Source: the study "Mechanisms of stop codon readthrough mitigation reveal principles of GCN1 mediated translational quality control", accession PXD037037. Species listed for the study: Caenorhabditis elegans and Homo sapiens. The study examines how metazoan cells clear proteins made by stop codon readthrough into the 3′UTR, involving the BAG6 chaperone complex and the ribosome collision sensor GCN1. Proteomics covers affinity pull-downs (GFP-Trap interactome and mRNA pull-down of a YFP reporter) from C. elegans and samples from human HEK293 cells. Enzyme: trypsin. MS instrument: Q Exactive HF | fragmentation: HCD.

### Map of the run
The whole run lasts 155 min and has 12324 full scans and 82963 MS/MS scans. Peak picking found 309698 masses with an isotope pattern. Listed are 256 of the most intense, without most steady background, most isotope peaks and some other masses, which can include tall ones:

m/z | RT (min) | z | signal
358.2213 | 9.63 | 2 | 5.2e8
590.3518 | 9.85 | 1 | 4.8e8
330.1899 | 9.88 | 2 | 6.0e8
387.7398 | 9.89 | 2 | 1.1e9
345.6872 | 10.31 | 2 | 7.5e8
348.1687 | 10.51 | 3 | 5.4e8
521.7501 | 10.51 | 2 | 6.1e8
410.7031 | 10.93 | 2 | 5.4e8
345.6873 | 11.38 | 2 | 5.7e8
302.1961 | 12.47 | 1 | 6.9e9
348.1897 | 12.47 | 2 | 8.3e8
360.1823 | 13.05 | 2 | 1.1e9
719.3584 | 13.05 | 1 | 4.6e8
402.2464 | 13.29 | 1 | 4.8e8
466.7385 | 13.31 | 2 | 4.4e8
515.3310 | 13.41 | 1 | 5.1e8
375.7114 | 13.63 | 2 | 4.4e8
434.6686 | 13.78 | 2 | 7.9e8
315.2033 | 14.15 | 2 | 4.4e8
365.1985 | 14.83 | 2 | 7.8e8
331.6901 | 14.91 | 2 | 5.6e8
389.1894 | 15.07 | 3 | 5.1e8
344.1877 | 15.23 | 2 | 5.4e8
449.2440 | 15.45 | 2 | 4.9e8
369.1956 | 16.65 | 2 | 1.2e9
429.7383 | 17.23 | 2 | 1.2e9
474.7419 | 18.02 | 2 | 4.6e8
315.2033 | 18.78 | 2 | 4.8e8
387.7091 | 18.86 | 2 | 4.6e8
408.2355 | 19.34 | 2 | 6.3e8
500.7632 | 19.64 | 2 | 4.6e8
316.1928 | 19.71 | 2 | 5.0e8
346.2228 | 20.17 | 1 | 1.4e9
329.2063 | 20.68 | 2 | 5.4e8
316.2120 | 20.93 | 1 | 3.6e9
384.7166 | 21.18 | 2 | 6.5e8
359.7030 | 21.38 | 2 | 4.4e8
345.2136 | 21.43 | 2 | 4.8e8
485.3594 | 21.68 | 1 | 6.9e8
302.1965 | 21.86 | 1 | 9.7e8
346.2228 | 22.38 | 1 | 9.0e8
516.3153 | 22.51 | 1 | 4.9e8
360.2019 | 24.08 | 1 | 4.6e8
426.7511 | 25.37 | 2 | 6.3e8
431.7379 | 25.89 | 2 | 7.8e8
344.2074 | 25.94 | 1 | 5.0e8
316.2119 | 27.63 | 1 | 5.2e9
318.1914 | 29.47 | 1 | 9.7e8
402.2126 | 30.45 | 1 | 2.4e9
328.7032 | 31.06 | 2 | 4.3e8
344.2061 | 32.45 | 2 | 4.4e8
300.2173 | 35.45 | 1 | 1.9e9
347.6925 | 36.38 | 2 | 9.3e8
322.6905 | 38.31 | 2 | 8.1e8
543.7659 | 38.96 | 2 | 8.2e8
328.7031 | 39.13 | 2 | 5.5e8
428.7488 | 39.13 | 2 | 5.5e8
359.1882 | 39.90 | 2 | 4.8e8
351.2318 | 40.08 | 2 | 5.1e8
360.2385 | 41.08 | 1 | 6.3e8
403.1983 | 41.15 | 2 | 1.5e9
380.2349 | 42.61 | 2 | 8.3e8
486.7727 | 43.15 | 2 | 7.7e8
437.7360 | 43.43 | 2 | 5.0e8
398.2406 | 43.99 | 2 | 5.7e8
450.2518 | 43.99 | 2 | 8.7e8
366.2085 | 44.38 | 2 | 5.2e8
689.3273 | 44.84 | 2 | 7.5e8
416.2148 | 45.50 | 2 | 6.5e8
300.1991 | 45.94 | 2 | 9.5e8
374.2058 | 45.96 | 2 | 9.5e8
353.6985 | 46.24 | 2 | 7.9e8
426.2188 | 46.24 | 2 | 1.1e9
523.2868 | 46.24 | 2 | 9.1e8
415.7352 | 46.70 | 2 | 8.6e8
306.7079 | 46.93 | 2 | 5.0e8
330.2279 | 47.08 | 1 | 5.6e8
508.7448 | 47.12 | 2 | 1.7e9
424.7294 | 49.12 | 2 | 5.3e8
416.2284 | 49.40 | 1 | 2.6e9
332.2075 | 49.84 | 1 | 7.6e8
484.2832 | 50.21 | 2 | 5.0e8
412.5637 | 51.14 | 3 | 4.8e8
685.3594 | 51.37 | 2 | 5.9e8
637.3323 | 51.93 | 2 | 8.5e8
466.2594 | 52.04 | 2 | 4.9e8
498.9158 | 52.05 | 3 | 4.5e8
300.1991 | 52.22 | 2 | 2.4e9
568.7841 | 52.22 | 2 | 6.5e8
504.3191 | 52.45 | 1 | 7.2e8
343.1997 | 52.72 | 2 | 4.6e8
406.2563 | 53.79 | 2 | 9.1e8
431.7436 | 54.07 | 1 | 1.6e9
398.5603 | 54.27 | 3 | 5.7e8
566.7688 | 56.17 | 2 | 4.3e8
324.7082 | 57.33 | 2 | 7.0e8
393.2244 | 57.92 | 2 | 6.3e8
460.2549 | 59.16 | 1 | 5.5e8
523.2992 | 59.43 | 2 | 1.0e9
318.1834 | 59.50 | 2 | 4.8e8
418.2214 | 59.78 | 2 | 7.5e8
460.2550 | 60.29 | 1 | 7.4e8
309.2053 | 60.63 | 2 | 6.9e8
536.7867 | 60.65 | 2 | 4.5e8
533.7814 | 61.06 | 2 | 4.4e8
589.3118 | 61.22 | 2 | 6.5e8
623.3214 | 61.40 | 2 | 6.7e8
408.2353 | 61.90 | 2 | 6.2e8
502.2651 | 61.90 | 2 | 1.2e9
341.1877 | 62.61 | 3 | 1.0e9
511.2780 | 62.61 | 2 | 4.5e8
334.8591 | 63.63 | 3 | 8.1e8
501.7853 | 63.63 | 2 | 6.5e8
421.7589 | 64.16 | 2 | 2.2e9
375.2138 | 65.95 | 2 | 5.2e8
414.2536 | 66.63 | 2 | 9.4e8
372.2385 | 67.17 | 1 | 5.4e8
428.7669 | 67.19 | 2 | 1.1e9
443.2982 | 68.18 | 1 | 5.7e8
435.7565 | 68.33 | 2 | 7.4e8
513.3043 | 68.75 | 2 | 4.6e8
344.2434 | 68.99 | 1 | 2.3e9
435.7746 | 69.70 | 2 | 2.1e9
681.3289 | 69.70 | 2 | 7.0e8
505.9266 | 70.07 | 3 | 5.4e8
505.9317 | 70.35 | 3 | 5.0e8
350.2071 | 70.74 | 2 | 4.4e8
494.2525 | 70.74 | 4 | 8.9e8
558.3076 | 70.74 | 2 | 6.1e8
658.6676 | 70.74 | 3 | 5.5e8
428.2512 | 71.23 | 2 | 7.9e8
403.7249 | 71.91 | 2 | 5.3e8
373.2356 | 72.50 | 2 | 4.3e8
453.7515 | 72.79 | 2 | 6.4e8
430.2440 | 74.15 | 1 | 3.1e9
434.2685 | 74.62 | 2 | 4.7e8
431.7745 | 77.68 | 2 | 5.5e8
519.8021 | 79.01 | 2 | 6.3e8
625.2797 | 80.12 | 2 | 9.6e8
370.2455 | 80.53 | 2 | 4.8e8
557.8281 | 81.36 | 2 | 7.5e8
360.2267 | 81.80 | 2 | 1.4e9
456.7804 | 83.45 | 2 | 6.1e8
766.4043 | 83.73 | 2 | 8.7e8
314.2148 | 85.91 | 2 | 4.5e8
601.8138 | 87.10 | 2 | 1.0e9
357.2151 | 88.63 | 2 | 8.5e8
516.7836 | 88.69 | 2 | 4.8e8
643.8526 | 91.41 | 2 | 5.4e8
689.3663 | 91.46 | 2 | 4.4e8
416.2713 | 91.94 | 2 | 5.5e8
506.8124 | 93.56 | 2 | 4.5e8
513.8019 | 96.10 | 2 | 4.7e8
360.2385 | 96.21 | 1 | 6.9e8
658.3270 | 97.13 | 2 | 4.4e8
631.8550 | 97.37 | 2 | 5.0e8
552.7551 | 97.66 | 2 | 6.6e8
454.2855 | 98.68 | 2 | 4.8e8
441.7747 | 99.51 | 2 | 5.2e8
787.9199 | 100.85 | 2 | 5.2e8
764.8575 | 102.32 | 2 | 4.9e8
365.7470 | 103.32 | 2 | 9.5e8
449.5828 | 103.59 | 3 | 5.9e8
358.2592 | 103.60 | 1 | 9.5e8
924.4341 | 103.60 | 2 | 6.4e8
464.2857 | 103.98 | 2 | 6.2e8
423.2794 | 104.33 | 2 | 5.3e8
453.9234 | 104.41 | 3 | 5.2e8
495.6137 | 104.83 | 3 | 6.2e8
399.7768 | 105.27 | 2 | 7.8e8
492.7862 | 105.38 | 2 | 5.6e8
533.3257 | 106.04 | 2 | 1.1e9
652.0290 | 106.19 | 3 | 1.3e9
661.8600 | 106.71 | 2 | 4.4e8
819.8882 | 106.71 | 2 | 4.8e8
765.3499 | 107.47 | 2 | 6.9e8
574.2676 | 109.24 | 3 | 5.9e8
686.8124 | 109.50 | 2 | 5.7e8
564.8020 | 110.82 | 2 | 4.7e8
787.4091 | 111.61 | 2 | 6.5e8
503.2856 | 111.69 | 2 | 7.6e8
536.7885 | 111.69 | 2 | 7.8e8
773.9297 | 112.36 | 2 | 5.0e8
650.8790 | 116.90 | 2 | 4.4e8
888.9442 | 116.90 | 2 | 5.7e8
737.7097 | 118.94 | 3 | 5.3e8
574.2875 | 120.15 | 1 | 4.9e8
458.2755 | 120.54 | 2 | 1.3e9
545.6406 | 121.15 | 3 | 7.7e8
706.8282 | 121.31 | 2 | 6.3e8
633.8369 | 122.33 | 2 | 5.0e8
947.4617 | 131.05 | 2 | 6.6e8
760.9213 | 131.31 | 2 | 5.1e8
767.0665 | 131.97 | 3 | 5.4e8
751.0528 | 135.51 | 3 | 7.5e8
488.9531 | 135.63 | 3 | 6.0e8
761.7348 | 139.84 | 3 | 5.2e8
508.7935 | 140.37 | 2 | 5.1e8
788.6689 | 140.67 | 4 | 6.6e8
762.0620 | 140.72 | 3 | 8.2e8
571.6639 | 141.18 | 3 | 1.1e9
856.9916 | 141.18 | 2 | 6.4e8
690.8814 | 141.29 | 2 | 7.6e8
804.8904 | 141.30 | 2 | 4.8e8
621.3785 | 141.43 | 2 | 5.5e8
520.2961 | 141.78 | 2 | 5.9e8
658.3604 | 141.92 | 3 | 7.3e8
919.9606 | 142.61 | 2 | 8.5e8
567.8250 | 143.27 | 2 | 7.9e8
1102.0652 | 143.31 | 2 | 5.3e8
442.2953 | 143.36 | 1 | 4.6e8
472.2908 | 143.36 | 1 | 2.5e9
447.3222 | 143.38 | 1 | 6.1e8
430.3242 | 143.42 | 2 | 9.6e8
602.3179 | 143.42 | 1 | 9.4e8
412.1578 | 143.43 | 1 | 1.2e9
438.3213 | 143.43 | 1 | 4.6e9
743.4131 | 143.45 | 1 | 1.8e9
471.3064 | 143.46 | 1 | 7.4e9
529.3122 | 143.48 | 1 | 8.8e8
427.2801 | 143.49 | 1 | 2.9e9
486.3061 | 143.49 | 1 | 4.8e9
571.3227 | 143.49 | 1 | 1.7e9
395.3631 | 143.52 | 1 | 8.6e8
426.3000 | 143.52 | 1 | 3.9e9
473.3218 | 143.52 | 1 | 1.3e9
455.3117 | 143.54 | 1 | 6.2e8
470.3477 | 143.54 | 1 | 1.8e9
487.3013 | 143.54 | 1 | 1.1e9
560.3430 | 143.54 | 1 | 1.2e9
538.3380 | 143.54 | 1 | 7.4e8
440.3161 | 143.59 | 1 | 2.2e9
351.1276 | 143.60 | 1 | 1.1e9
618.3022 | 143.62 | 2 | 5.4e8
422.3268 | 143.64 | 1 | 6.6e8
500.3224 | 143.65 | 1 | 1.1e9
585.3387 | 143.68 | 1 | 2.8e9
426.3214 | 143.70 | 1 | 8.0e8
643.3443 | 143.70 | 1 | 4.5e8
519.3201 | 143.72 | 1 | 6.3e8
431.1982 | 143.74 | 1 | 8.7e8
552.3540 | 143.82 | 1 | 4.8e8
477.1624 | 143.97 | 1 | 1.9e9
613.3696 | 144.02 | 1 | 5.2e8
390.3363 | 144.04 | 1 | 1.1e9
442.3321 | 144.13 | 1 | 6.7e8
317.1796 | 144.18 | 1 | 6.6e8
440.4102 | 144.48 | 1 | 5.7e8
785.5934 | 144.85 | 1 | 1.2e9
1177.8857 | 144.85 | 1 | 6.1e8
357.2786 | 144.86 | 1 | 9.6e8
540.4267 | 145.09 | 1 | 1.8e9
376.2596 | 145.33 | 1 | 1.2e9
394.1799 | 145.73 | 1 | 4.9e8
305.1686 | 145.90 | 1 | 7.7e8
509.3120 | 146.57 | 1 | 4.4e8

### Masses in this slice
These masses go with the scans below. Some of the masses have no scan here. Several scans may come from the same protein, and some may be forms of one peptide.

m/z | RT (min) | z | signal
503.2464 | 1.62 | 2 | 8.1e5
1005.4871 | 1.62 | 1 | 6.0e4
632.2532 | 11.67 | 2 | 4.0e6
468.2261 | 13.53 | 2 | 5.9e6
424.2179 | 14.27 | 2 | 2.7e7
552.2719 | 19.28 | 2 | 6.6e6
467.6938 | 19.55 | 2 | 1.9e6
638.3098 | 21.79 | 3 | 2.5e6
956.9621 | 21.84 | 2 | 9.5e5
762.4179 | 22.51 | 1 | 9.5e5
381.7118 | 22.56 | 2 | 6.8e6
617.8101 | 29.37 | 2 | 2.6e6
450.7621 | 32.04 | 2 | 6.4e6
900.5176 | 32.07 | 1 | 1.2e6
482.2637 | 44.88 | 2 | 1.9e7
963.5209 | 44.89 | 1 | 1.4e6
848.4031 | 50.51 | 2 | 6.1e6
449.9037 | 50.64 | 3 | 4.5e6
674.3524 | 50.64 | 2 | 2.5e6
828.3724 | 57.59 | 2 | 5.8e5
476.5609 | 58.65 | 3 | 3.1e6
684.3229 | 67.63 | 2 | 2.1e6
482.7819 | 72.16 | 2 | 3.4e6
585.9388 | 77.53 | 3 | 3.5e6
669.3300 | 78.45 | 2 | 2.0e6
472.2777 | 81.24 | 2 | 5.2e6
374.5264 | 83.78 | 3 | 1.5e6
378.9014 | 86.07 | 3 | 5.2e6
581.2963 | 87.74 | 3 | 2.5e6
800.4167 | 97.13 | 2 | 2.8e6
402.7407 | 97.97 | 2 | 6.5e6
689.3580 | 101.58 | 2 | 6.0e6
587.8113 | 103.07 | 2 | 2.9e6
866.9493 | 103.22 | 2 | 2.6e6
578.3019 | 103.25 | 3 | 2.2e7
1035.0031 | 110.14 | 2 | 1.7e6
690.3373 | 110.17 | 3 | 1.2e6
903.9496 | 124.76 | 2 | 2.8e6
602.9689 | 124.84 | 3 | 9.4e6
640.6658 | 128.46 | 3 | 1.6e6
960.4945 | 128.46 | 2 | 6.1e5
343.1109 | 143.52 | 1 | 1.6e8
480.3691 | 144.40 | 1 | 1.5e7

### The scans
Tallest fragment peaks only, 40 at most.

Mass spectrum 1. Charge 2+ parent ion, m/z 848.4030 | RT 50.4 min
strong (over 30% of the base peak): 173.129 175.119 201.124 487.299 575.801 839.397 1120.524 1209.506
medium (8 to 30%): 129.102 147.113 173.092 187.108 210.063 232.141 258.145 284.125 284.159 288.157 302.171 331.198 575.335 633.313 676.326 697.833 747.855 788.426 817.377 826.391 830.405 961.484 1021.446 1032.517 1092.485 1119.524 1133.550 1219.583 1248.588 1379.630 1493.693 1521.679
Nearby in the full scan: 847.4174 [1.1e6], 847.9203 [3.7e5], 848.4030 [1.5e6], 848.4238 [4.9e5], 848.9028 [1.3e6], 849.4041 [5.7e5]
Rank 1: ATEEDTAGRYDQALR
Conf.: strong
Other contenders: -
From: vesicle-fusing ATPase (vps-4, Q9BL83)
Ion assignments:
173.092 b(2)
175.119 y(1)
284.125 b(3)-H2O
487.299 y(4)
575.801 y(10)++
633.313 y(11)++
697.833 y(12)++
839.397 parent-H2O++
961.484 y(8)-NH3
1032.517 y(9)-NH3
1209.506 b(11)
1248.588 y(11)-NH3
1493.693 a(14)
1521.679 b(14)

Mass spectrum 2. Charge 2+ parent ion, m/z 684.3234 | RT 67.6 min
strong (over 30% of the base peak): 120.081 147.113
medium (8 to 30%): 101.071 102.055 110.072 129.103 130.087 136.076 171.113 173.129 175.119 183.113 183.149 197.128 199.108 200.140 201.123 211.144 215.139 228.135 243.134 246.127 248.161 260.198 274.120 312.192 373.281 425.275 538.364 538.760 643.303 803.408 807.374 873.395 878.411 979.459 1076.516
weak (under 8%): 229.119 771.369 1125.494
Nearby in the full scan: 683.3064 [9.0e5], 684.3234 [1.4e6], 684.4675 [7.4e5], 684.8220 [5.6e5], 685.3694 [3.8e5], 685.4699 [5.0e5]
Rank 1: GSFPTASDVEETK
Conf.: very strong
Other contenders: -
From: General transcription factor IIH subunit 4 (gtf-2h4, K8F7X5)
Ion assignments:
102.055 imm. E
120.081 imm. F
129.103 y(1)-H2O
130.087 y(1)-NH3
147.113 y(1)
248.161 y(2)
274.120 b(3)-H2O
538.760 y(10)++
807.374 y(7)
878.411 y(8)
979.459 y(9)
1076.516 y(10)

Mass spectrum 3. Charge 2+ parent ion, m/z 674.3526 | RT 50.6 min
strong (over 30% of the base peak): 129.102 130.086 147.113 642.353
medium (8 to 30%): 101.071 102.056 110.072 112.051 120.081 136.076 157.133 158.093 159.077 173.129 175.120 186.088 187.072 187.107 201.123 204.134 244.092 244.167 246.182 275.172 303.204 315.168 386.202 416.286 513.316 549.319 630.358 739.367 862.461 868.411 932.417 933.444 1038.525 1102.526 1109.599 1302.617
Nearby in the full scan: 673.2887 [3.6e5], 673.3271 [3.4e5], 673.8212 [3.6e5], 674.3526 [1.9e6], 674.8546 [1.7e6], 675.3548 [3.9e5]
Rank 1: ADRVVM(ox)DEIGVK
Conf.: strong
Other contenders: -
From: Signal peptidase complex subunit 3 (spcs-3, P34525)
Ion assignments:
102.056 imm. E
129.102 y(1)-H2O
130.086 y(1)-NH3
147.113 y(1)
159.077 a(2)
187.072 b(2)
246.182 y(2)
303.204 y(3)
416.286 y(4)
642.353 y(6)-H2O
932.417 b(8)
1038.525 b(10)-CH4SO
1102.526 b(10)

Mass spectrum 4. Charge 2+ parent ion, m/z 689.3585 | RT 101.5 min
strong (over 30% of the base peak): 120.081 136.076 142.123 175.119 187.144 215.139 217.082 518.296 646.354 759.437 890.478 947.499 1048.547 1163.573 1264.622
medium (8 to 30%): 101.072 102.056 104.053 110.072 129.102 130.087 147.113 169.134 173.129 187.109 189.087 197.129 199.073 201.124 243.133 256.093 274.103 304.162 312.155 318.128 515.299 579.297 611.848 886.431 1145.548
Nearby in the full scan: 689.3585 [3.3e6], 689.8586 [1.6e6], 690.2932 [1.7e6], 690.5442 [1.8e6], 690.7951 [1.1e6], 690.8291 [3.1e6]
Rank 1: ITDTGMLQTIER
Conf.: very strong
Other contenders: -
From: Probable coatomer subunit gamma (copg-1, Q22498)
Ion assignments:
101.072 imm. Q
102.056 imm. E
104.053 imm. M
175.119 y(1)
187.144 a(2)
189.087 TD-CO internal
197.129 b(2)-H2O
199.073 TD-H2O internal
215.139 b(2)
217.082 TD internal
243.133 IE internal
256.093 DTG-H2O internal
274.103 DTG internal
304.162 y(2)
312.155 b(3)-H2O
318.128 TDT internal
518.296 y(4)
646.354 y(5)
759.437 y(6)
890.478 y(7)
947.499 y(8)
1048.547 y(9)
1163.573 y(10)
1264.622 y(11)

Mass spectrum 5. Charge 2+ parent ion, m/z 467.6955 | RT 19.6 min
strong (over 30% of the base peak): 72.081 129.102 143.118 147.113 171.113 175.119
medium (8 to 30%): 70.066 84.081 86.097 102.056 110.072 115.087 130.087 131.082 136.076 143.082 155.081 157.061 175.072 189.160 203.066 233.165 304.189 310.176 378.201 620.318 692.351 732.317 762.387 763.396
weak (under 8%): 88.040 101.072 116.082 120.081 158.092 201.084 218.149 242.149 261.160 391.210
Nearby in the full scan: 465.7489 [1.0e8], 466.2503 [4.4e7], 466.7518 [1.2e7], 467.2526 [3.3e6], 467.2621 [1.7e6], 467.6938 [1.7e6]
Rank 1: SDGSYDYK
Conf.: strong
Other contenders: -
From: Probable coatomer subunit gamma (copg-1, Q22498)
Ion assignments:
84.081 imm. K-NH3
88.040 imm. D
129.102 y(1)-H2O
130.087 y(1)-NH3
136.076 imm. Y
147.113 y(1)
175.072 a(2)
203.066 b(2)
310.176 y(2)
732.317 y(6)

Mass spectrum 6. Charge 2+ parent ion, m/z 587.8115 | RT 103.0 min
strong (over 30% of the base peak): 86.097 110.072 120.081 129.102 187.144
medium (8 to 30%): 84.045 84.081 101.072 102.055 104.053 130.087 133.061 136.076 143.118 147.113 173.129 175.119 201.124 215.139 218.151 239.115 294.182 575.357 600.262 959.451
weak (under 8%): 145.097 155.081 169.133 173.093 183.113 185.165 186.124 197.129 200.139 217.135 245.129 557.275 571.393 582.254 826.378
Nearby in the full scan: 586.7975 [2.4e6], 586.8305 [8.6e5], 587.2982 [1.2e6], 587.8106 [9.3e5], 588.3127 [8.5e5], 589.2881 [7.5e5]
Rank 1: HTVMMPFLAK
Conf.: strong
Other contenders: -
From: Probable coatomer subunit gamma (copg-1, Q22498)
Ion assignments:
84.081 imm. K-NH3
86.097 imm. L/I
104.053 imm. M
110.072 imm. H
120.081 imm. F
129.102 y(1)-H2O
130.087 y(1)-NH3
147.113 y(1)
200.139 y(2)-H2O
201.124 y(2)-NH3
217.135 PF-CO internal
218.151 y(2)
239.115 b(2)
245.129 PF internal
575.357 y(5)
582.254 b(5)-H2O
600.262 b(5)
826.378 b(7)-H2O

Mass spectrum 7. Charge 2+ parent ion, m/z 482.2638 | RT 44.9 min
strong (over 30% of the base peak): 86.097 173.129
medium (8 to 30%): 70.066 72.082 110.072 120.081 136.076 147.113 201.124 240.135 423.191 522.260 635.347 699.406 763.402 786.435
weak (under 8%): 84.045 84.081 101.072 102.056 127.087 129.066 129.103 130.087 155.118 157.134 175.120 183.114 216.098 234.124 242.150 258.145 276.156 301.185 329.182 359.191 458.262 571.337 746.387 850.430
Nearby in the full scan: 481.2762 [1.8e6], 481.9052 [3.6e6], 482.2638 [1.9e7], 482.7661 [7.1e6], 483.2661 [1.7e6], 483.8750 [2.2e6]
Rank 1: LSGAIVM(ox)EK
Conf.: very strong
Other contenders: -
From: vesicle-fusing ATPase (vps-4, Q9BL83)
Ion assignments:
72.082 imm. V
84.045 imm. E-H2O
84.081 imm. K-NH3
86.097 imm. L/I
101.072 GA-CO internal
102.056 imm. E
129.066 GA internal
129.103 y(1)-H2O
130.087 y(1)-NH3
147.113 y(1)
173.129 a(2)
183.114 b(2)-H2O
201.124 b(2)
216.098 SGA internal
240.135 b(3)-H2O
242.150 GAI internal
258.145 b(3)
276.156 y(2)
301.185 a(4)
329.182 b(4)
359.191 y(3)-CH4SO
423.191 y(3)
458.262 y(4)-CH4SO
522.260 y(4)
635.347 y(5)
699.406 y(7)-CH4SO
763.402 y(7)
786.435 y(8)-CH4SO
850.430 y(8)

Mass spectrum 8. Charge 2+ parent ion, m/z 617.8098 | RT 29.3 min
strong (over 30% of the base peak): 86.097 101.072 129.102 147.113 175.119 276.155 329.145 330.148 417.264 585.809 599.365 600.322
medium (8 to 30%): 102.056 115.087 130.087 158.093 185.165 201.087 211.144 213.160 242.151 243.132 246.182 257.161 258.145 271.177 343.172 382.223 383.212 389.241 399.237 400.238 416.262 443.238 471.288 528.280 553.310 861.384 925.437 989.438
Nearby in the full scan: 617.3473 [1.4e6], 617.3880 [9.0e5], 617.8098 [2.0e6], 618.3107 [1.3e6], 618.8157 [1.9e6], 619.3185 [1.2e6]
Rank 1: RADM(ox)LEEQVK
Conf.: strong
Other contenders: -
From: Transmembrane protein 245 (CELE_M01F1.4, Q21453)
Ion assignments:
86.097 imm. L/I
101.072 imm. Q
102.056 imm. E
129.102 y(1)-H2O
130.087 y(1)-NH3
147.113 y(1)
246.182 y(2)
343.172 b(3)
585.809 parent-CH4SO++
861.384 b(7)
925.437 b(8)-CH4SO
989.438 b(8)

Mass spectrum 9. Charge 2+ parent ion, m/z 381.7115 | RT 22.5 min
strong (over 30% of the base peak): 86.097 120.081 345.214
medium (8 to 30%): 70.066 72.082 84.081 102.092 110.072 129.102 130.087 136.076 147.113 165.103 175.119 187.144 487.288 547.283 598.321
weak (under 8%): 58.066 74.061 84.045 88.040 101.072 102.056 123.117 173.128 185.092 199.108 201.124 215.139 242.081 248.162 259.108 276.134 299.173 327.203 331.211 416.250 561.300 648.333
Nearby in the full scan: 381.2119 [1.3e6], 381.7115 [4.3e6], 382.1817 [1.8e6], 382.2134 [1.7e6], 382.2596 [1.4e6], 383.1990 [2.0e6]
Rank 1: FQAAPTK
Conf.: very strong
Other contenders: -
From: Tripeptidyl-peptidase 2 (tpp-2, Q09541)
Ion assignments:
70.066 imm. P
74.061 imm. T
84.045 imm. Q-NH3
84.081 imm. K-NH3
101.072 imm. Q
120.081 imm. F
129.102 y(1)-H2O
130.087 y(1)-NH3
147.113 y(1)
199.108 PT internal
248.162 y(2)
259.108 b(2)-NH3
276.134 b(2)
299.173 y(6)-H2O++
327.203 y(3)-H2O
345.214 y(3)
416.250 y(4)
487.288 y(5)
598.321 y(6)-NH3

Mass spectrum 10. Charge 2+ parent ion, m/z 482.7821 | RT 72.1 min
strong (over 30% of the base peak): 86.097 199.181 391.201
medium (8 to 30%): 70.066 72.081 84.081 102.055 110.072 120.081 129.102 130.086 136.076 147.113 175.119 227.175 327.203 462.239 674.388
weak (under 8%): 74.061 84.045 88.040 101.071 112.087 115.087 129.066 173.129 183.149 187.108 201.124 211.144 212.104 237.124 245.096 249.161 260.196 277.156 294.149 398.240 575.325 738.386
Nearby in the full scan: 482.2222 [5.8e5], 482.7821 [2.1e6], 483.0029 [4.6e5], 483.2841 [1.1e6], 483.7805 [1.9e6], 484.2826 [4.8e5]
Rank 1: IIYIAPM(ox)K
Conf.: very strong
Other contenders: -
From: Activating signal cointegrator 1 complex subunit 3 (CELE_Y54E2A.4, Q9XWI1)
Ion assignments:
70.066 imm. P
84.081 imm. K-NH3
86.097 imm. L/I
129.102 y(1)-H2O
130.086 y(1)-NH3
136.076 imm. Y
147.113 y(1)
199.181 a(2)
227.175 b(2)
245.096 PM(ox) internal
249.161 IY-CO internal
277.156 IY internal
294.149 y(2)
327.203 y(3)-CH4SO
391.201 y(3)
398.240 y(4)-CH4SO
462.239 y(4)
575.325 y(5)
674.388 y(6)-CH4SO
738.386 y(6)

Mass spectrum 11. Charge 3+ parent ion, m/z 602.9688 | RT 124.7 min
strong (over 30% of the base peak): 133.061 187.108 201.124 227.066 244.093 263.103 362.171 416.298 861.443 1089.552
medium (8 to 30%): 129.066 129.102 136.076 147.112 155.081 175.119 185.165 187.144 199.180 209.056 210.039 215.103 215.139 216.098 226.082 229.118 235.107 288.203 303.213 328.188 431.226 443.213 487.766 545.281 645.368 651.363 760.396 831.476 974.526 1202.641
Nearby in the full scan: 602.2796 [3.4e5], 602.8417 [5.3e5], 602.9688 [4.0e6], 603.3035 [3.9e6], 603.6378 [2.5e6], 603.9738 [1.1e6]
Rank 1: DQFDVIDLTDNDIRK
Conf.: very strong
Other contenders: -
From: Probable U2 small nuclear ribonucleoprotein A' (mog-2, Q9BLB6)
Ion assignments:
129.102 y(1)-H2O
147.112 y(1)
187.108 DV-CO internal
187.144 LT-CO internal
201.124 ID-CO internal
215.103 DV internal
215.139 LT internal
216.098 a(2)
226.082 b(2)-H2O
227.066 b(2)-NH3
229.118 ID internal
235.107 FD-CO internal
244.093 b(2)
263.103 FD internal
303.213 y(2)
328.188 DVI internal
362.171 FDV internal
416.298 y(3)
431.226 y(7)++
443.213 DVID internal
487.766 y(8)++
545.281 y(9)++
645.368 y(5)
651.363 y(11)++
760.396 y(6)
861.443 y(7)
974.526 y(8)
1089.552 y(9)
1202.641 y(10)

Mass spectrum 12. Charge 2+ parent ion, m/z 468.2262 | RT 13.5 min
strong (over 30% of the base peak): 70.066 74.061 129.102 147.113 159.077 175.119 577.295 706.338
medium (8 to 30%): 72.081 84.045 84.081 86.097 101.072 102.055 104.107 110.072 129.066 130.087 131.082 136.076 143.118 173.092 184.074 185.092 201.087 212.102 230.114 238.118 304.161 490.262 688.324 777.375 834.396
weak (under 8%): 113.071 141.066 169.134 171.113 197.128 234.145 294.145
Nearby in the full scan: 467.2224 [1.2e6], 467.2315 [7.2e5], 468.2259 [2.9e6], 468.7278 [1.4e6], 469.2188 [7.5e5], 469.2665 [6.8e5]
Rank 1: TGAESSVER
Conf.: very strong
Other contenders: -
From: Probable coatomer subunit gamma (copg-1, Q22498)
Ion assignments:
72.081 imm. V
74.061 a(1)
84.045 imm. E-H2O
101.072 GA-CO internal
102.055 imm. E
129.066 GA internal
131.082 a(2)
141.066 b(2)-H2O
159.077 b(2)
173.092 AE-CO internal
175.119 y(1)
201.087 AE internal
212.102 b(3)-H2O
230.114 b(3)
304.161 y(2)
490.262 y(4)
577.295 y(5)
688.324 y(6)-H2O
706.338 y(6)
777.375 y(7)
834.396 y(8)

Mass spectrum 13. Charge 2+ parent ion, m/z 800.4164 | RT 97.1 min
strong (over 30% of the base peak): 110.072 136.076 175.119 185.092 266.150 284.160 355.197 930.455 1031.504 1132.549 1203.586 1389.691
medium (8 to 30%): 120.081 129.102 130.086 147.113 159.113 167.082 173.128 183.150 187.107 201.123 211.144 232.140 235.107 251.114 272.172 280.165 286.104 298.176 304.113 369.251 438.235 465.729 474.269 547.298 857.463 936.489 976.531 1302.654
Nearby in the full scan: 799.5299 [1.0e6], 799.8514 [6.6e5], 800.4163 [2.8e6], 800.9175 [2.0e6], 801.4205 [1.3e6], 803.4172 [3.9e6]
Rank 1: IPSVATTPTEELEGR
Conf.: very strong
Other contenders: -
From: Phosphatidylinositol 3-kinase catalytic subunit type 3 (vps-34, Q9TXI7)
Ion assignments:
159.113 SV-CO internal
167.082 PS-H2O internal
175.119 y(1)
183.150 a(2)
185.092 PS internal
187.107 SV internal
211.144 b(2)
232.140 y(2)
266.150 PSV-H2O internal
280.165 b(3)-H2O
284.160 PSV internal
298.176 b(3)
355.197 PSVA internal
465.729 y(8)++
474.269 y(4)
930.455 y(8)
1031.504 y(9)
1132.549 y(10)
1203.586 y(11)
1302.654 y(12)
1389.691 y(13)

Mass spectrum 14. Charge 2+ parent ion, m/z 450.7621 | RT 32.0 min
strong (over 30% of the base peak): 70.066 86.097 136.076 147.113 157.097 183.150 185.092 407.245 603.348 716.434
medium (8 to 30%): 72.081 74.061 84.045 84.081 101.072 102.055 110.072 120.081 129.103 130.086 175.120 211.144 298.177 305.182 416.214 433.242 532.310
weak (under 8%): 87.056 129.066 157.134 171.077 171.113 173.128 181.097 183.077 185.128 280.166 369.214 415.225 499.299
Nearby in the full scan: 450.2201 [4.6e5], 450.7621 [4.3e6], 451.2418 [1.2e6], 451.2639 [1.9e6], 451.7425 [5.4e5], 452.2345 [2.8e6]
Rank 1: SPIAVQGTK
Conf.: very strong
Other contenders: -
From: Delta(3,5)-Delta(2,4)-dienoyl-CoA isomerase, mitochondrial (CELE_Y25C1A.13, Q9TYL2)
Ion assignments:
70.066 imm. P
72.081 imm. V
74.061 imm. T
84.045 imm. Q-NH3
84.081 imm. K-NH3
86.097 imm. L/I
101.072 imm. Q
129.103 y(1)-H2O
130.086 y(1)-NH3
147.113 y(1)
157.097 a(2)
157.134 IA-CO internal
171.113 AV internal
183.150 PI-CO internal
185.092 b(2)
185.128 IA internal
211.144 PI internal
280.166 b(3)-H2O
298.177 b(3)
305.182 y(3)
369.214 b(4)
407.245 y(8)++
416.214 y(4)-NH3
433.242 y(4)
532.310 y(5)
603.348 y(6)
716.434 y(7)

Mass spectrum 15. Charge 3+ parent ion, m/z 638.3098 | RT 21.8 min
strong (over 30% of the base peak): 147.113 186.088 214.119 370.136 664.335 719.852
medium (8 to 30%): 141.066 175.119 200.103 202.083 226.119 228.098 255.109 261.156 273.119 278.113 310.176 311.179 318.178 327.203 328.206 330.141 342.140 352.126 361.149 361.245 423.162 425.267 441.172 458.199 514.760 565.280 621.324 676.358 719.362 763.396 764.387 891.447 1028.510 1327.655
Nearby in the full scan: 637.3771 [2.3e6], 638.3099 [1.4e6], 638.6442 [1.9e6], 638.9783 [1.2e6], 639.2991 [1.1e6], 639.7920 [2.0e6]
Rank 1: AGGSNAQPTTHQSTGSLGNK
Conf.: very strong
Other contenders: -
From: Secretory carrier-associated membrane protein (scm-1, G5EED5)
Ion assignments:
147.113 y(1)
186.088 b(3)
200.103 AQ internal
202.083 SN internal
226.119 QP internal
255.109 b(4)-H2O
261.156 y(2)
273.119 b(4)
318.178 y(3)
330.141 GSNA internal
370.136 b(5)-NH3
441.172 b(6)-NH3
458.199 b(6)
514.760 y(10)++
565.280 y(11)++
664.335 y(13)++
676.358 y(7)
719.362 y(14)-H2O++
719.852 y(14)-NH3++
763.396 y(8)
891.447 y(9)
1028.510 y(10)
1327.655 y(13)

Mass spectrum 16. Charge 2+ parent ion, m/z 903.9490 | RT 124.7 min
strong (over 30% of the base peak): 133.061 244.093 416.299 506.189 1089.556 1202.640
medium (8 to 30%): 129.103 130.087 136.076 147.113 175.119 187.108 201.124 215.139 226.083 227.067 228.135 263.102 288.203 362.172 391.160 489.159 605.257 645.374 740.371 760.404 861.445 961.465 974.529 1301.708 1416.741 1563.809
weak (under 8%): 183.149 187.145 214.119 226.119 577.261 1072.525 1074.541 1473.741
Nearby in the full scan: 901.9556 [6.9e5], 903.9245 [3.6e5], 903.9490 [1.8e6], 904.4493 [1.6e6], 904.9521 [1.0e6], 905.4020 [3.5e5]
Same neutral mass as scan 11, in a different charge state and at about the same time. Recurring here: scan 11's y(1), y(3), y(5), y(6), y(7), y(8), y(9) and y(10).
Rank 1: DQFDVIDLTDNDIRK
Conf.: very strong
Other contenders: -
From: Probable U2 small nuclear ribonucleoprotein A' (mog-2, Q9BLB6)
Ion assignments:
129.103 y(1)-H2O
130.087 y(1)-NH3
147.113 y(1)
187.145 LT-CO internal
215.139 LT internal
226.083 b(2)-H2O
227.067 b(2)-NH3
244.093 b(2)
263.102 FD internal
362.172 FDV internal
391.160 b(3)
416.299 y(3)
489.159 b(4)-NH3
506.189 b(4)
577.261 a(5)
605.257 b(5)
645.374 y(5)
760.404 y(6)
861.445 y(7)
974.529 y(8)
1072.525 y(9)-NH3
1089.556 y(9)
1202.640 y(10)
1301.708 y(11)
1416.741 y(12)
1563.809 y(13)

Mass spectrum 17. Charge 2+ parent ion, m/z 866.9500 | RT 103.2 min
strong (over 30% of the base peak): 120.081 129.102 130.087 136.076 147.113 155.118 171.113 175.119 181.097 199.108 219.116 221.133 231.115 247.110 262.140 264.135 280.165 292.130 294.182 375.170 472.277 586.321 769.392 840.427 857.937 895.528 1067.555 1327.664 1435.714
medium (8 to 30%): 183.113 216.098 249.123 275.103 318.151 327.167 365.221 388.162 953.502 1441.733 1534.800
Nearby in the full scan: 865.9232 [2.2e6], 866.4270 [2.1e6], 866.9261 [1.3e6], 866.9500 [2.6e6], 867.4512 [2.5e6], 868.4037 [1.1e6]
Rank 1: PTVNNTDLDRLEAFK
Conf.: strong
Other contenders: -
From: vesicle-fusing ATPase (vps-4, Q9BL83)
Ion assignments:
120.081 imm. F
129.102 y(1)-H2O
130.087 y(1)-NH3
147.113 y(1)
171.113 a(2)
181.097 b(2)-H2O
199.108 b(2)
280.165 b(3)-H2O
294.182 y(2)
365.221 y(3)
857.937 parent-H2O++
1435.714 y(12)
1534.800 y(13)

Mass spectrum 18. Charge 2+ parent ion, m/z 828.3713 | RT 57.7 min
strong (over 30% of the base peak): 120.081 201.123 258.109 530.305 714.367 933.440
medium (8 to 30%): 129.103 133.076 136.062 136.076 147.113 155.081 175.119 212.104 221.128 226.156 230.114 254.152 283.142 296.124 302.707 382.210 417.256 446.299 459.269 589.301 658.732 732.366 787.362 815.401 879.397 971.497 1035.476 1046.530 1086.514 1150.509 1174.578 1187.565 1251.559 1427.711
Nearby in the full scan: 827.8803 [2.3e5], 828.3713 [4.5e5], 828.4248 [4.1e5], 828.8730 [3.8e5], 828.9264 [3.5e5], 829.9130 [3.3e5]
Rank 1: QEFTN(deam)GVM(ox)SDAGVQR
Conf.: very strong
Other contenders: -
From: Secretory carrier-associated membrane protein (scm-1, G5EED5)
Ion assignments:
120.081 imm. F
175.119 y(1)
230.114 a(2)
258.109 b(2)
459.269 y(4)
530.305 y(5)
732.366 y(7)
815.401 y(8)-CH4SO
879.397 y(8)
971.497 y(10)-CH4SO
1035.476 y(10)
1086.514 y(11)-CH4SO
1150.509 y(11)
1187.565 y(12)-CH4SO
1251.559 y(12)

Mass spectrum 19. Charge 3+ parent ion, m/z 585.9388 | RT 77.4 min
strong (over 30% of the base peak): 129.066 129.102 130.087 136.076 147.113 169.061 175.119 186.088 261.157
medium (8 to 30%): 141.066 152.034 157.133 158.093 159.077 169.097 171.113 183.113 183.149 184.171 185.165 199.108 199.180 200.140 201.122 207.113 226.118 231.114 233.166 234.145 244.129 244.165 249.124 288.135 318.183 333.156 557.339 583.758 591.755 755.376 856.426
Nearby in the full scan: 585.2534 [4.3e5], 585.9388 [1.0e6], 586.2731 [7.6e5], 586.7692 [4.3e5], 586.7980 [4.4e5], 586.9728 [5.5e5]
Rank 1: GQFLGAP(ox)THYDYENK
Conf.: very weak
Other contenders: GQFLGAPTH(ox)YDYENK [very weak]
From: Cytochrome c oxidase subunit 4 (cox-4, Q9U329), if the peptide is right
Ion assignments, assuming the first:
129.066 GA internal
129.102 y(1)-H2O
130.087 y(1)-NH3
136.076 imm. Y
147.113 y(1)
158.093 a(2)
169.061 b(2)-NH3
171.113 LG internal
186.088 b(2)
244.129 y(2)-NH3
261.157 y(2)
318.183 FLG internal
333.156 b(3)
591.755 y(9)++

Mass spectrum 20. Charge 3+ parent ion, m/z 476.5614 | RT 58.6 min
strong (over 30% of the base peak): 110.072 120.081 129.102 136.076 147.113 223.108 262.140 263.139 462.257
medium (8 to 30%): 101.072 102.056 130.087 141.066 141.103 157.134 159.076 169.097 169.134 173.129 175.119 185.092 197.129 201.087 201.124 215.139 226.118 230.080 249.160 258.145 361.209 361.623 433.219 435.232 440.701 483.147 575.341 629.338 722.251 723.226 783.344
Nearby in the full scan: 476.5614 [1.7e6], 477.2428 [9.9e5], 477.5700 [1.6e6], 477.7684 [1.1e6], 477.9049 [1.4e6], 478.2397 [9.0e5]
Rank 1: QEHDDDLLTVDK
Conf.: strong
Other contenders: -
From: Tripeptidyl-peptidase 2 (tpp-2, Q09541)
Ion assignments:
101.072 a(1)
102.056 imm. E
110.072 imm. H
129.102 y(1)-H2O
130.087 y(1)-NH3
147.113 y(1)
262.140 y(2)
361.209 y(3)
361.623 b(6)-H2O++
462.257 y(4)
483.147 HDDD internal
575.341 y(5)
723.226 b(6)-NH3

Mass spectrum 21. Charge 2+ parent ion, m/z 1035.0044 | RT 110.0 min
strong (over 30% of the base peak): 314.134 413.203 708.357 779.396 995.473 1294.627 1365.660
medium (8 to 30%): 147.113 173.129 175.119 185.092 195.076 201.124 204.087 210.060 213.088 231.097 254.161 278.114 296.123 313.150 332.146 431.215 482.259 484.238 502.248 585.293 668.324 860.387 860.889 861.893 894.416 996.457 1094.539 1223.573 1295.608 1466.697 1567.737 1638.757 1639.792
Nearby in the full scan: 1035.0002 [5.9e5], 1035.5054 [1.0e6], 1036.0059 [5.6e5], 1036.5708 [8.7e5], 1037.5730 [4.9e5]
Rank 1: ETTVATTAAEVTDAPESTFK
Conf.: very strong
Other contenders: -
From: Uncharacterized protein C16C10.8 (C16C10.8, Q09464)
Ion assignments:
147.113 y(1)
173.129 TV-CO internal
201.124 TV internal
213.088 b(2)-H2O
231.097 b(2)
314.134 b(3)-H2O
332.146 b(3)
413.203 b(4)-H2O
431.215 b(4)
482.259 y(4)
484.238 b(5)-H2O
502.248 b(5)
585.293 b(6)-H2O
708.357 y(6)
779.396 y(7)
894.416 y(8)
995.473 y(9)
1094.539 y(10)
1223.573 y(11)
1294.627 y(12)
1365.660 y(13)
1466.697 y(14)
1567.737 y(15)
1638.757 y(16)

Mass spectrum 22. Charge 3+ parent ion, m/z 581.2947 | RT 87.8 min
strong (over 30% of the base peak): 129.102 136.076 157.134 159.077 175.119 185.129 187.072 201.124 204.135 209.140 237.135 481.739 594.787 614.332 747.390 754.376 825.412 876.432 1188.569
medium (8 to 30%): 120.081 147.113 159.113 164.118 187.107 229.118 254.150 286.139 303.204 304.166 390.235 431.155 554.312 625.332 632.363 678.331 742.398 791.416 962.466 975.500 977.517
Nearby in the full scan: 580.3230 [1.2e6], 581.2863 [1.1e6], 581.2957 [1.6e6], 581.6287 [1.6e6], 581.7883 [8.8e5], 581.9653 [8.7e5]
Rank 1: HVFGIPEHAESYSLR
Conf.: very strong
Other contenders: -
From: Glycoside hydrolase family 31 N-terminal domain-containing protein (aagr-4, O17352)
Ion assignments:
120.081 imm. F
136.076 imm. Y
175.119 y(1)
209.140 a(2)
237.135 b(2)
304.166 y(5)-H2O++
481.739 y(8)++
554.312 b(5)
594.787 y(10)++
625.332 y(5)
754.376 y(6)
825.412 y(7)
962.466 y(8)
1188.569 y(10)

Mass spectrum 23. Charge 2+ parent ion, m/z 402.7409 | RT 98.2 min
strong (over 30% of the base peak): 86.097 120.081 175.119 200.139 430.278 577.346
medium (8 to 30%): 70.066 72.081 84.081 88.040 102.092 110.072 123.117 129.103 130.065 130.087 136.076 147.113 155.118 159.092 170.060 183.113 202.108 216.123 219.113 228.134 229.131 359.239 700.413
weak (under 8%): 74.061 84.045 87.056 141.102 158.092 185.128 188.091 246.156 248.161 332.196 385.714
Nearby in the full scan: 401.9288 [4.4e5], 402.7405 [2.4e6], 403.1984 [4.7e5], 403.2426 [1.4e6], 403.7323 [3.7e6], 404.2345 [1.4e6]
Rank 1: NLFALAR
Conf.: very strong
Other contenders: -
From: vesicle-fusing ATPase (vps-4, Q9BL83)
Ion assignments:
86.097 imm. L/I
87.056 a(1)
120.081 imm. F
158.092 y(1)-NH3
175.119 y(1)
185.128 AL internal
200.139 a(2)
219.113 FA internal
228.134 b(2)
229.131 y(2)-NH3
246.156 y(2)
332.196 LFA internal
359.239 y(3)
430.278 y(4)
577.346 y(5)

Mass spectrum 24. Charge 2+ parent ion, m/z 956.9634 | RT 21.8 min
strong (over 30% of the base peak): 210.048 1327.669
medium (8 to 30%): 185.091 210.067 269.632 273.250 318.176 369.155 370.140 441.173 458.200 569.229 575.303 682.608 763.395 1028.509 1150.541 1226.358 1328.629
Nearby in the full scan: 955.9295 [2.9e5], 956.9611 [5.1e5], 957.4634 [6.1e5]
Same neutral mass as scan 15, at another charge and at about the same time. Shared peaks include that scan's b(6), y(3), y(8), y(10) and y(13).
Rank 1: AGGSNAQPTTHQSTGSLGNK
Conf.: strong
Other contenders: -
From: Secretory carrier-associated membrane protein (scm-1, G5EED5)
Ion assignments:
318.176 y(3)
369.155 b(5)-H2O
370.140 b(5)-NH3
441.173 b(6)-NH3
458.200 b(6)
569.229 b(7)-NH3
575.303 y(6)
763.395 y(8)
1028.509 y(10)
1150.541 b(12)
1327.669 y(13)

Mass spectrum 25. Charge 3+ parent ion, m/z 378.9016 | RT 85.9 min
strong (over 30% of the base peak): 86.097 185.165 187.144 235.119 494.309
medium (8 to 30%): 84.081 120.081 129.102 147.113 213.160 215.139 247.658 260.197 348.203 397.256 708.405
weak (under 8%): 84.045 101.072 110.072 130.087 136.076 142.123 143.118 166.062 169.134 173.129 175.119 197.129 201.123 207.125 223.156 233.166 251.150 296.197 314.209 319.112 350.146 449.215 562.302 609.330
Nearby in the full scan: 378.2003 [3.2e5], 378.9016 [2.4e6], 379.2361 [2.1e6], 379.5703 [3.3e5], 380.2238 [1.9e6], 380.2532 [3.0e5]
Rank 1: LVTIVDPHIK
Conf.: very strong
Other contenders: -
From: Glycoside hydrolase family 31 N-terminal domain-containing protein (aagr-4, O17352)
Ion assignments:
84.081 imm. K-NH3
86.097 imm. L/I
110.072 imm. H
129.102 y(1)-H2O
130.087 y(1)-NH3
147.113 y(1)
173.129 VT-CO internal
185.165 a(2)
187.144 TI-CO internal
197.129 TI-H2O internal
201.123 VT internal
207.125 PH-CO internal
213.160 b(2)
215.139 TI internal
223.156 HI-CO internal
235.119 PH internal
247.658 y(4)++
251.150 HI internal
260.197 y(2)
296.197 b(3)-H2O
314.209 b(3)
348.203 PHI internal
350.146 DPH internal
397.256 y(3)
449.215 VDPH internal
494.309 y(4)
609.330 y(5)
708.405 y(6)

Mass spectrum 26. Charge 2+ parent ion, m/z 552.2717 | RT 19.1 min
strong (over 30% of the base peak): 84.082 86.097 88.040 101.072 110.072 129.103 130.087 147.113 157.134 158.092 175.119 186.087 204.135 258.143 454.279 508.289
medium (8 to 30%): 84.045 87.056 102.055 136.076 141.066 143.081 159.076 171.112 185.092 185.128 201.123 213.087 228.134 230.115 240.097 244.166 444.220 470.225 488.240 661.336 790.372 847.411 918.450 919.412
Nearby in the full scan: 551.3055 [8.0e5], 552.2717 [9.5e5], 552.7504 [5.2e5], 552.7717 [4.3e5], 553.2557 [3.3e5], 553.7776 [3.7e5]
Rank 1: NAADAQTEVGK
Conf.: moderate
Other contenders: -
From: Activin types I and II receptor domain-containing protein (CELE_D1053.4, Q7YX64), if the peptide is right
Ion assignments:
84.045 imm. E-H2O
84.082 imm. K-NH3
87.056 a(1)
88.040 imm. D
101.072 imm. Q
102.055 imm. E
129.103 y(1)-H2O
130.087 y(1)-NH3
147.113 y(1)
158.092 a(2)
186.087 b(2)
204.135 y(2)
240.097 b(3)-NH3
258.143 y(5)-H2O++
847.411 y(8)
918.450 y(9)

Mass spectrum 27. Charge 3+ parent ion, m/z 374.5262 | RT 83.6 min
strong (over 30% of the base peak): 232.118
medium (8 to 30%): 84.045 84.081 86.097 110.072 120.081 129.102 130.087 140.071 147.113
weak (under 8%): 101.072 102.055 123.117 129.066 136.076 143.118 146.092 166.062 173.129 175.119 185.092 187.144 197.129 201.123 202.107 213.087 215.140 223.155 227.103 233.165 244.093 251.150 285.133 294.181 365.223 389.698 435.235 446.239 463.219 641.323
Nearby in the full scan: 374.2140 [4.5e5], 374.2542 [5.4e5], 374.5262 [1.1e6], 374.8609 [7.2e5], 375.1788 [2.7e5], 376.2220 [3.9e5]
Rank 1: ETLHFEAFK
Conf.: very strong
Other contenders: -
From: Glycoside hydrolase family 31 N-terminal domain-containing protein (aagr-4, O17352)
Ion assignments:
84.045 imm. E-H2O
84.081 imm. K-NH3
86.097 imm. L/I
102.055 a(1)
110.072 imm. H
120.081 imm. F
129.102 y(1)-H2O
130.087 y(1)-NH3
147.113 y(1)
187.144 TL-CO internal
197.129 TL-H2O internal
213.087 b(2)-H2O
215.140 TL internal
223.155 LH-CO internal
232.118 b(4)-H2O++
251.150 LH internal
285.133 HF internal
294.181 y(2)
365.223 y(3)
389.698 y(6)++
446.239 y(7)++
641.323 y(5)

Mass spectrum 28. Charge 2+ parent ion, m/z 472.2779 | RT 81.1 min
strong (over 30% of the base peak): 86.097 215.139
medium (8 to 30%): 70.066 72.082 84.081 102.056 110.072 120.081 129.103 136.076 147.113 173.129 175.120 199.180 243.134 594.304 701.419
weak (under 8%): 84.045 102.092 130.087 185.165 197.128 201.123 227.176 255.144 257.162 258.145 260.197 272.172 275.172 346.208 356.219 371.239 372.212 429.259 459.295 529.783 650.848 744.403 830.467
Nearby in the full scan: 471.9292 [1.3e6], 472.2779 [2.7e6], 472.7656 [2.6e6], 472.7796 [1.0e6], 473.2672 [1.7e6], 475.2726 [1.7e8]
Rank 1: LELELAQK
Conf.: very strong
Other contenders: -
From: Activating signal cointegrator 1 complex subunit 3 (CELE_Y54E2A.4, Q9XWI1)
Ion assignments:
84.045 imm. E-H2O
84.081 imm. K-NH3
86.097 imm. L/I
102.056 imm. E
129.103 y(1)-H2O
130.087 y(1)-NH3
147.113 y(1)
215.139 a(2)
243.134 b(2)
257.162 y(2)-H2O
258.145 y(2)-NH3
275.172 y(2)
346.208 y(3)
356.219 b(3)
459.295 y(4)
701.419 y(6)
830.467 y(7)

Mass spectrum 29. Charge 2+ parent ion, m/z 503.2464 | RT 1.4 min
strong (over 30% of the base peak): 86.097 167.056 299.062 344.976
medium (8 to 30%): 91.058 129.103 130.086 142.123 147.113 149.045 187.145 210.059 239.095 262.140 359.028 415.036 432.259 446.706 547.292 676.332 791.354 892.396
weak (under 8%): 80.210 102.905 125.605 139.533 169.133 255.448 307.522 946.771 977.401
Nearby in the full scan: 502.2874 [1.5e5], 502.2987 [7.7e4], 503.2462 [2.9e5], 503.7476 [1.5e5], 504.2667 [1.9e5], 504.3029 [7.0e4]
Rank 1: LTDEDREK
Conf.: very strong
Other contenders: -
From: Probable U2 small nuclear ribonucleoprotein A' (mog-2, Q9BLB6) (or a close relative)
Ion assignments:
86.097 imm. L/I
129.103 y(1)-H2O
130.086 y(1)-NH3
147.113 y(1)
187.145 a(2)
432.259 y(3)
446.706 y(7)++
547.292 y(4)
676.332 y(5)
791.354 y(6)
892.396 y(7)

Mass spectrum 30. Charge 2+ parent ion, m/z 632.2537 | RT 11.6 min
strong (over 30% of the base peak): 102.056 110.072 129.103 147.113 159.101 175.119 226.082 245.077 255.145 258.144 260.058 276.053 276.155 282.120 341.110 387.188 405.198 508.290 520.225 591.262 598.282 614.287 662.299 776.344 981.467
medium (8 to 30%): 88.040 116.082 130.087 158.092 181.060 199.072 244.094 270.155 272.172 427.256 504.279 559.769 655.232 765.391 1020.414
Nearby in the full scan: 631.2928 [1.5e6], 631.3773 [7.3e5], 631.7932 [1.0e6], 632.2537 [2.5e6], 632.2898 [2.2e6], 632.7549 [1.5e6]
Rank 1: ENDENAADEEK
Conf.: very strong
Other contenders: -
From: SRP54-type proteins GTP-binding domain-containing protein (CELE_F38A1.8, G4RYA5)
Ion assignments:
88.040 imm. D
102.056 a(1)
129.103 y(1)-H2O
130.087 y(1)-NH3
147.113 y(1)
226.082 b(2)-H2O
244.094 b(2)
245.077 DE internal
258.144 y(2)-H2O
276.155 y(2)
341.110 b(3)-H2O
387.188 y(3)-H2O
405.198 y(3)
520.225 y(4)
591.262 y(5)
655.232 b(6)-H2O
662.299 y(6)
776.344 y(7)
1020.414 y(9)

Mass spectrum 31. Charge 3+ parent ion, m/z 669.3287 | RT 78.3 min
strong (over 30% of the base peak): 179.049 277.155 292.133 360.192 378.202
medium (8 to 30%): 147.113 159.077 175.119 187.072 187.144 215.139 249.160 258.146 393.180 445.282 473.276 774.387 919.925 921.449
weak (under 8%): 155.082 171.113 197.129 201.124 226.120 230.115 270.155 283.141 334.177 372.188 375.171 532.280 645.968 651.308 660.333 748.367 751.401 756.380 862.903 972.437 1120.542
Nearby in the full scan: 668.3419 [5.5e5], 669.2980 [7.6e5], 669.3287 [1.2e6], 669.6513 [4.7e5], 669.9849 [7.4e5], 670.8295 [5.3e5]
Rank 1: ATQAATQ(deam)AAAGAAFNQATQGR
Conf.: strong
Other contenders: -
From: Secretory carrier-associated membrane protein (scm-1, G5EED5)
Ion assignments:
155.082 b(2)-H2O
175.119 y(1)
283.141 b(3)-H2O
360.192 y(3)
372.188 b(4)
532.280 y(5)
660.333 y(6)
756.380 y(7)-H2O
774.387 y(7)
921.449 y(8)
1120.542 y(11)

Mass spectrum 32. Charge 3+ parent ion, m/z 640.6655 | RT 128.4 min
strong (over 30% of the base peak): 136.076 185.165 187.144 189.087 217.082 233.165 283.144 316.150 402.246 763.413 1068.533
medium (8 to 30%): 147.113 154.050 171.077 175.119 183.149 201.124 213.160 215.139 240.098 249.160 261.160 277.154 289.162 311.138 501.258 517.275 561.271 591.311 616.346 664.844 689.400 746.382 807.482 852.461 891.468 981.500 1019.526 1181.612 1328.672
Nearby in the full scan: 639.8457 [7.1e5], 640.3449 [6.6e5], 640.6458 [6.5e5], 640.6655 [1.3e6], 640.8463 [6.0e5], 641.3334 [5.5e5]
Rank 1: SEVIYFLSEYSTRPTK
Conf.: very strong
Other contenders: -
From: Tripeptidyl-peptidase 2 (tpp-2, Q09541)
Ion assignments:
136.076 imm. Y
147.113 y(1)
185.165 VI-CO internal
189.087 a(2)
201.124 LS internal
213.160 VI internal
217.082 b(2)
233.165 FL-CO internal
249.160 IY-CO internal
261.160 FL internal
277.154 IY internal
283.144 YF-CO internal
311.138 YF internal
316.150 b(3)
591.311 y(10)++
664.844 y(11)++
689.400 y(6)
746.382 y(12)++
852.461 b(7)
981.500 y(8)
1068.533 b(9)
1181.612 y(10)
1328.672 y(11)

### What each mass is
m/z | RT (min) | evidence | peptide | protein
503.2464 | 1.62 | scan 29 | LTDEDREK | mog-2 (or a close relative)
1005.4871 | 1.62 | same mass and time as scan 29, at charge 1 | LTDEDREK | mog-2 (or a close relative)
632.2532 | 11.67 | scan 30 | ENDENAADEEK | SRP54-type proteins GTP-binding domain-containing protein (G4RYA5)
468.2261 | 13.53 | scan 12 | TGAESSVER | copg-1
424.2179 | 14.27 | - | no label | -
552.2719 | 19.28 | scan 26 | NAADAQTEVGK (uncertain) | Activin types I and II receptor domain-containing protein (Q7YX64), if the peptide is right
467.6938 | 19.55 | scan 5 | SDGSYDYK | copg-1
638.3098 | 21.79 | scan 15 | AGGSNAQPTTHQSTGSLGNK | scm-1
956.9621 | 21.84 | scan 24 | AGGSNAQPTTHQSTGSLGNK | scm-1
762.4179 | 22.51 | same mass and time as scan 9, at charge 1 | FQAAPTK | tpp-2
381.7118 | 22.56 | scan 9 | FQAAPTK | tpp-2
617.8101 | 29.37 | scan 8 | RADM(ox)LEEQVK | Transmembrane protein 245 (Q21453)
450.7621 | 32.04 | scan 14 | SPIAVQGTK | Delta(3,5)-Delta(2,4)-dienoyl-CoA isomerase, mitochondrial (Q9TYL2)
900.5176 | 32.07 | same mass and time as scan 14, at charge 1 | SPIAVQGTK | Delta(3,5)-Delta(2,4)-dienoyl-CoA isomerase, mitochondrial (Q9TYL2)
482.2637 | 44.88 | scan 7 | LSGAIVM(ox)EK | vps-4
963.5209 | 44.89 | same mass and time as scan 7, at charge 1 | LSGAIVM(ox)EK | vps-4
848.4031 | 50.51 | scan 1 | ATEEDTAGRYDQALR | vps-4
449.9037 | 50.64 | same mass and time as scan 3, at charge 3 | ADRVVM(ox)DEIGVK | spcs-3
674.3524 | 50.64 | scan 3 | ADRVVM(ox)DEIGVK | spcs-3
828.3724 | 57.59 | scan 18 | QEFTN(deam)GVM(ox)SDAGVQR | scm-1
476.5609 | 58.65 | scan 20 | QEHDDDLLTVDK | tpp-2
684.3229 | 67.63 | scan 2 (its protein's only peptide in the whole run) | GSFPTASDVEETK | gtf-2h4 (rests on one peptide)
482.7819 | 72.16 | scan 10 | IIYIAPM(ox)K | Activating signal cointegrator 1 complex subunit 3 (Q9XWI1)
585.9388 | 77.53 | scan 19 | GQFLGAP(ox)THYDYENK (only a guess) | cox-4, if the peptide is right
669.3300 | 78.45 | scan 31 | ATQAATQ(deam)AAAGAAFNQATQGR | scm-1
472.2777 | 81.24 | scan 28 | LELELAQK | Activating signal cointegrator 1 complex subunit 3 (Q9XWI1)
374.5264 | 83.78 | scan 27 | ETLHFEAFK | aagr-4
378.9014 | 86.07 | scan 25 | LVTIVDPHIK | aagr-4
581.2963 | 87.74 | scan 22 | HVFGIPEHAESYSLR | aagr-4
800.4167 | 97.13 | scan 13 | IPSVATTPTEELEGR | vps-34
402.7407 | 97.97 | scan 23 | NLFALAR | vps-4
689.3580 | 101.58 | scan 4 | ITDTGMLQTIER | copg-1
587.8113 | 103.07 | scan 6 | HTVMMPFLAK | copg-1
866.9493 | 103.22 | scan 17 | PTVNNTDLDRLEAFK | vps-4
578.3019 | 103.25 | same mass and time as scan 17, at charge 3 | PTVNNTDLDRLEAFK | vps-4
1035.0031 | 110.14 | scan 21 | ETTVATTAAEVTDAPESTFK | C16C10.8
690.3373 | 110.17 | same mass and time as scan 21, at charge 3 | ETTVATTAAEVTDAPESTFK | C16C10.8
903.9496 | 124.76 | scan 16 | DQFDVIDLTDNDIRK | mog-2
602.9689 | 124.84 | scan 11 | DQFDVIDLTDNDIRK | mog-2
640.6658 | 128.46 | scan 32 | SEVIYFLSEYSTRPTK | tpp-2
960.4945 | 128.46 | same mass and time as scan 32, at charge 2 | SEVIYFLSEYSTRPTK | tpp-2
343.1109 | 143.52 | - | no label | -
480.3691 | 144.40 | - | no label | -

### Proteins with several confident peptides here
- Scans 1, 7, 17 and 23: 4 peptides of vesicle-fusing ATPase (vps-4, Q9BL83). These scans cover residues 16-30, 104-112, 202-208 and 407-421 of its 430 residues.
- Scans 4, 5, 6 and 12: 4 peptides of Probable coatomer subunit gamma (copg-1, Q22498). These scans cover residues 127-138, 346-354, 389-398 and 402-409 of its 870 residues.
- Scans 9, 20 and 32: 3 peptides of Tripeptidyl-peptidase 2 (tpp-2, Q09541). These scans cover residues 829-835, 1046-1061 and 1164-1175 of its 1374 residues.
- Scans 10 and 28: 2 peptides of Activating signal cointegrator 1 complex subunit 3 (CELE_Y54E2A.4, Q9XWI1). These scans cover residues 200-207 and 369-376 of its 2017 residues.
- Scans 11, 16 and 29: 2 peptides of Probable U2 small nuclear ribonucleoprotein A' (mog-2, Q9BLB6). These scans cover residues 42-56 and 199-206 of its 253 residues. 1 of the peptides could also come from a close relative.
- Scans 15, 18, 24 and 31: 3 peptides of Secretory carrier-associated membrane protein (scm-1, G5EED5). These scans cover residues 44-63 and 299-334 of its 335 residues.
- Scans 22, 25 and 27: 3 peptides of Glycoside hydrolase family 31 N-terminal domain-containing protein (aagr-4, O17352). These scans cover residues 156-164, 206-220 and 415-424 of its 903 residues.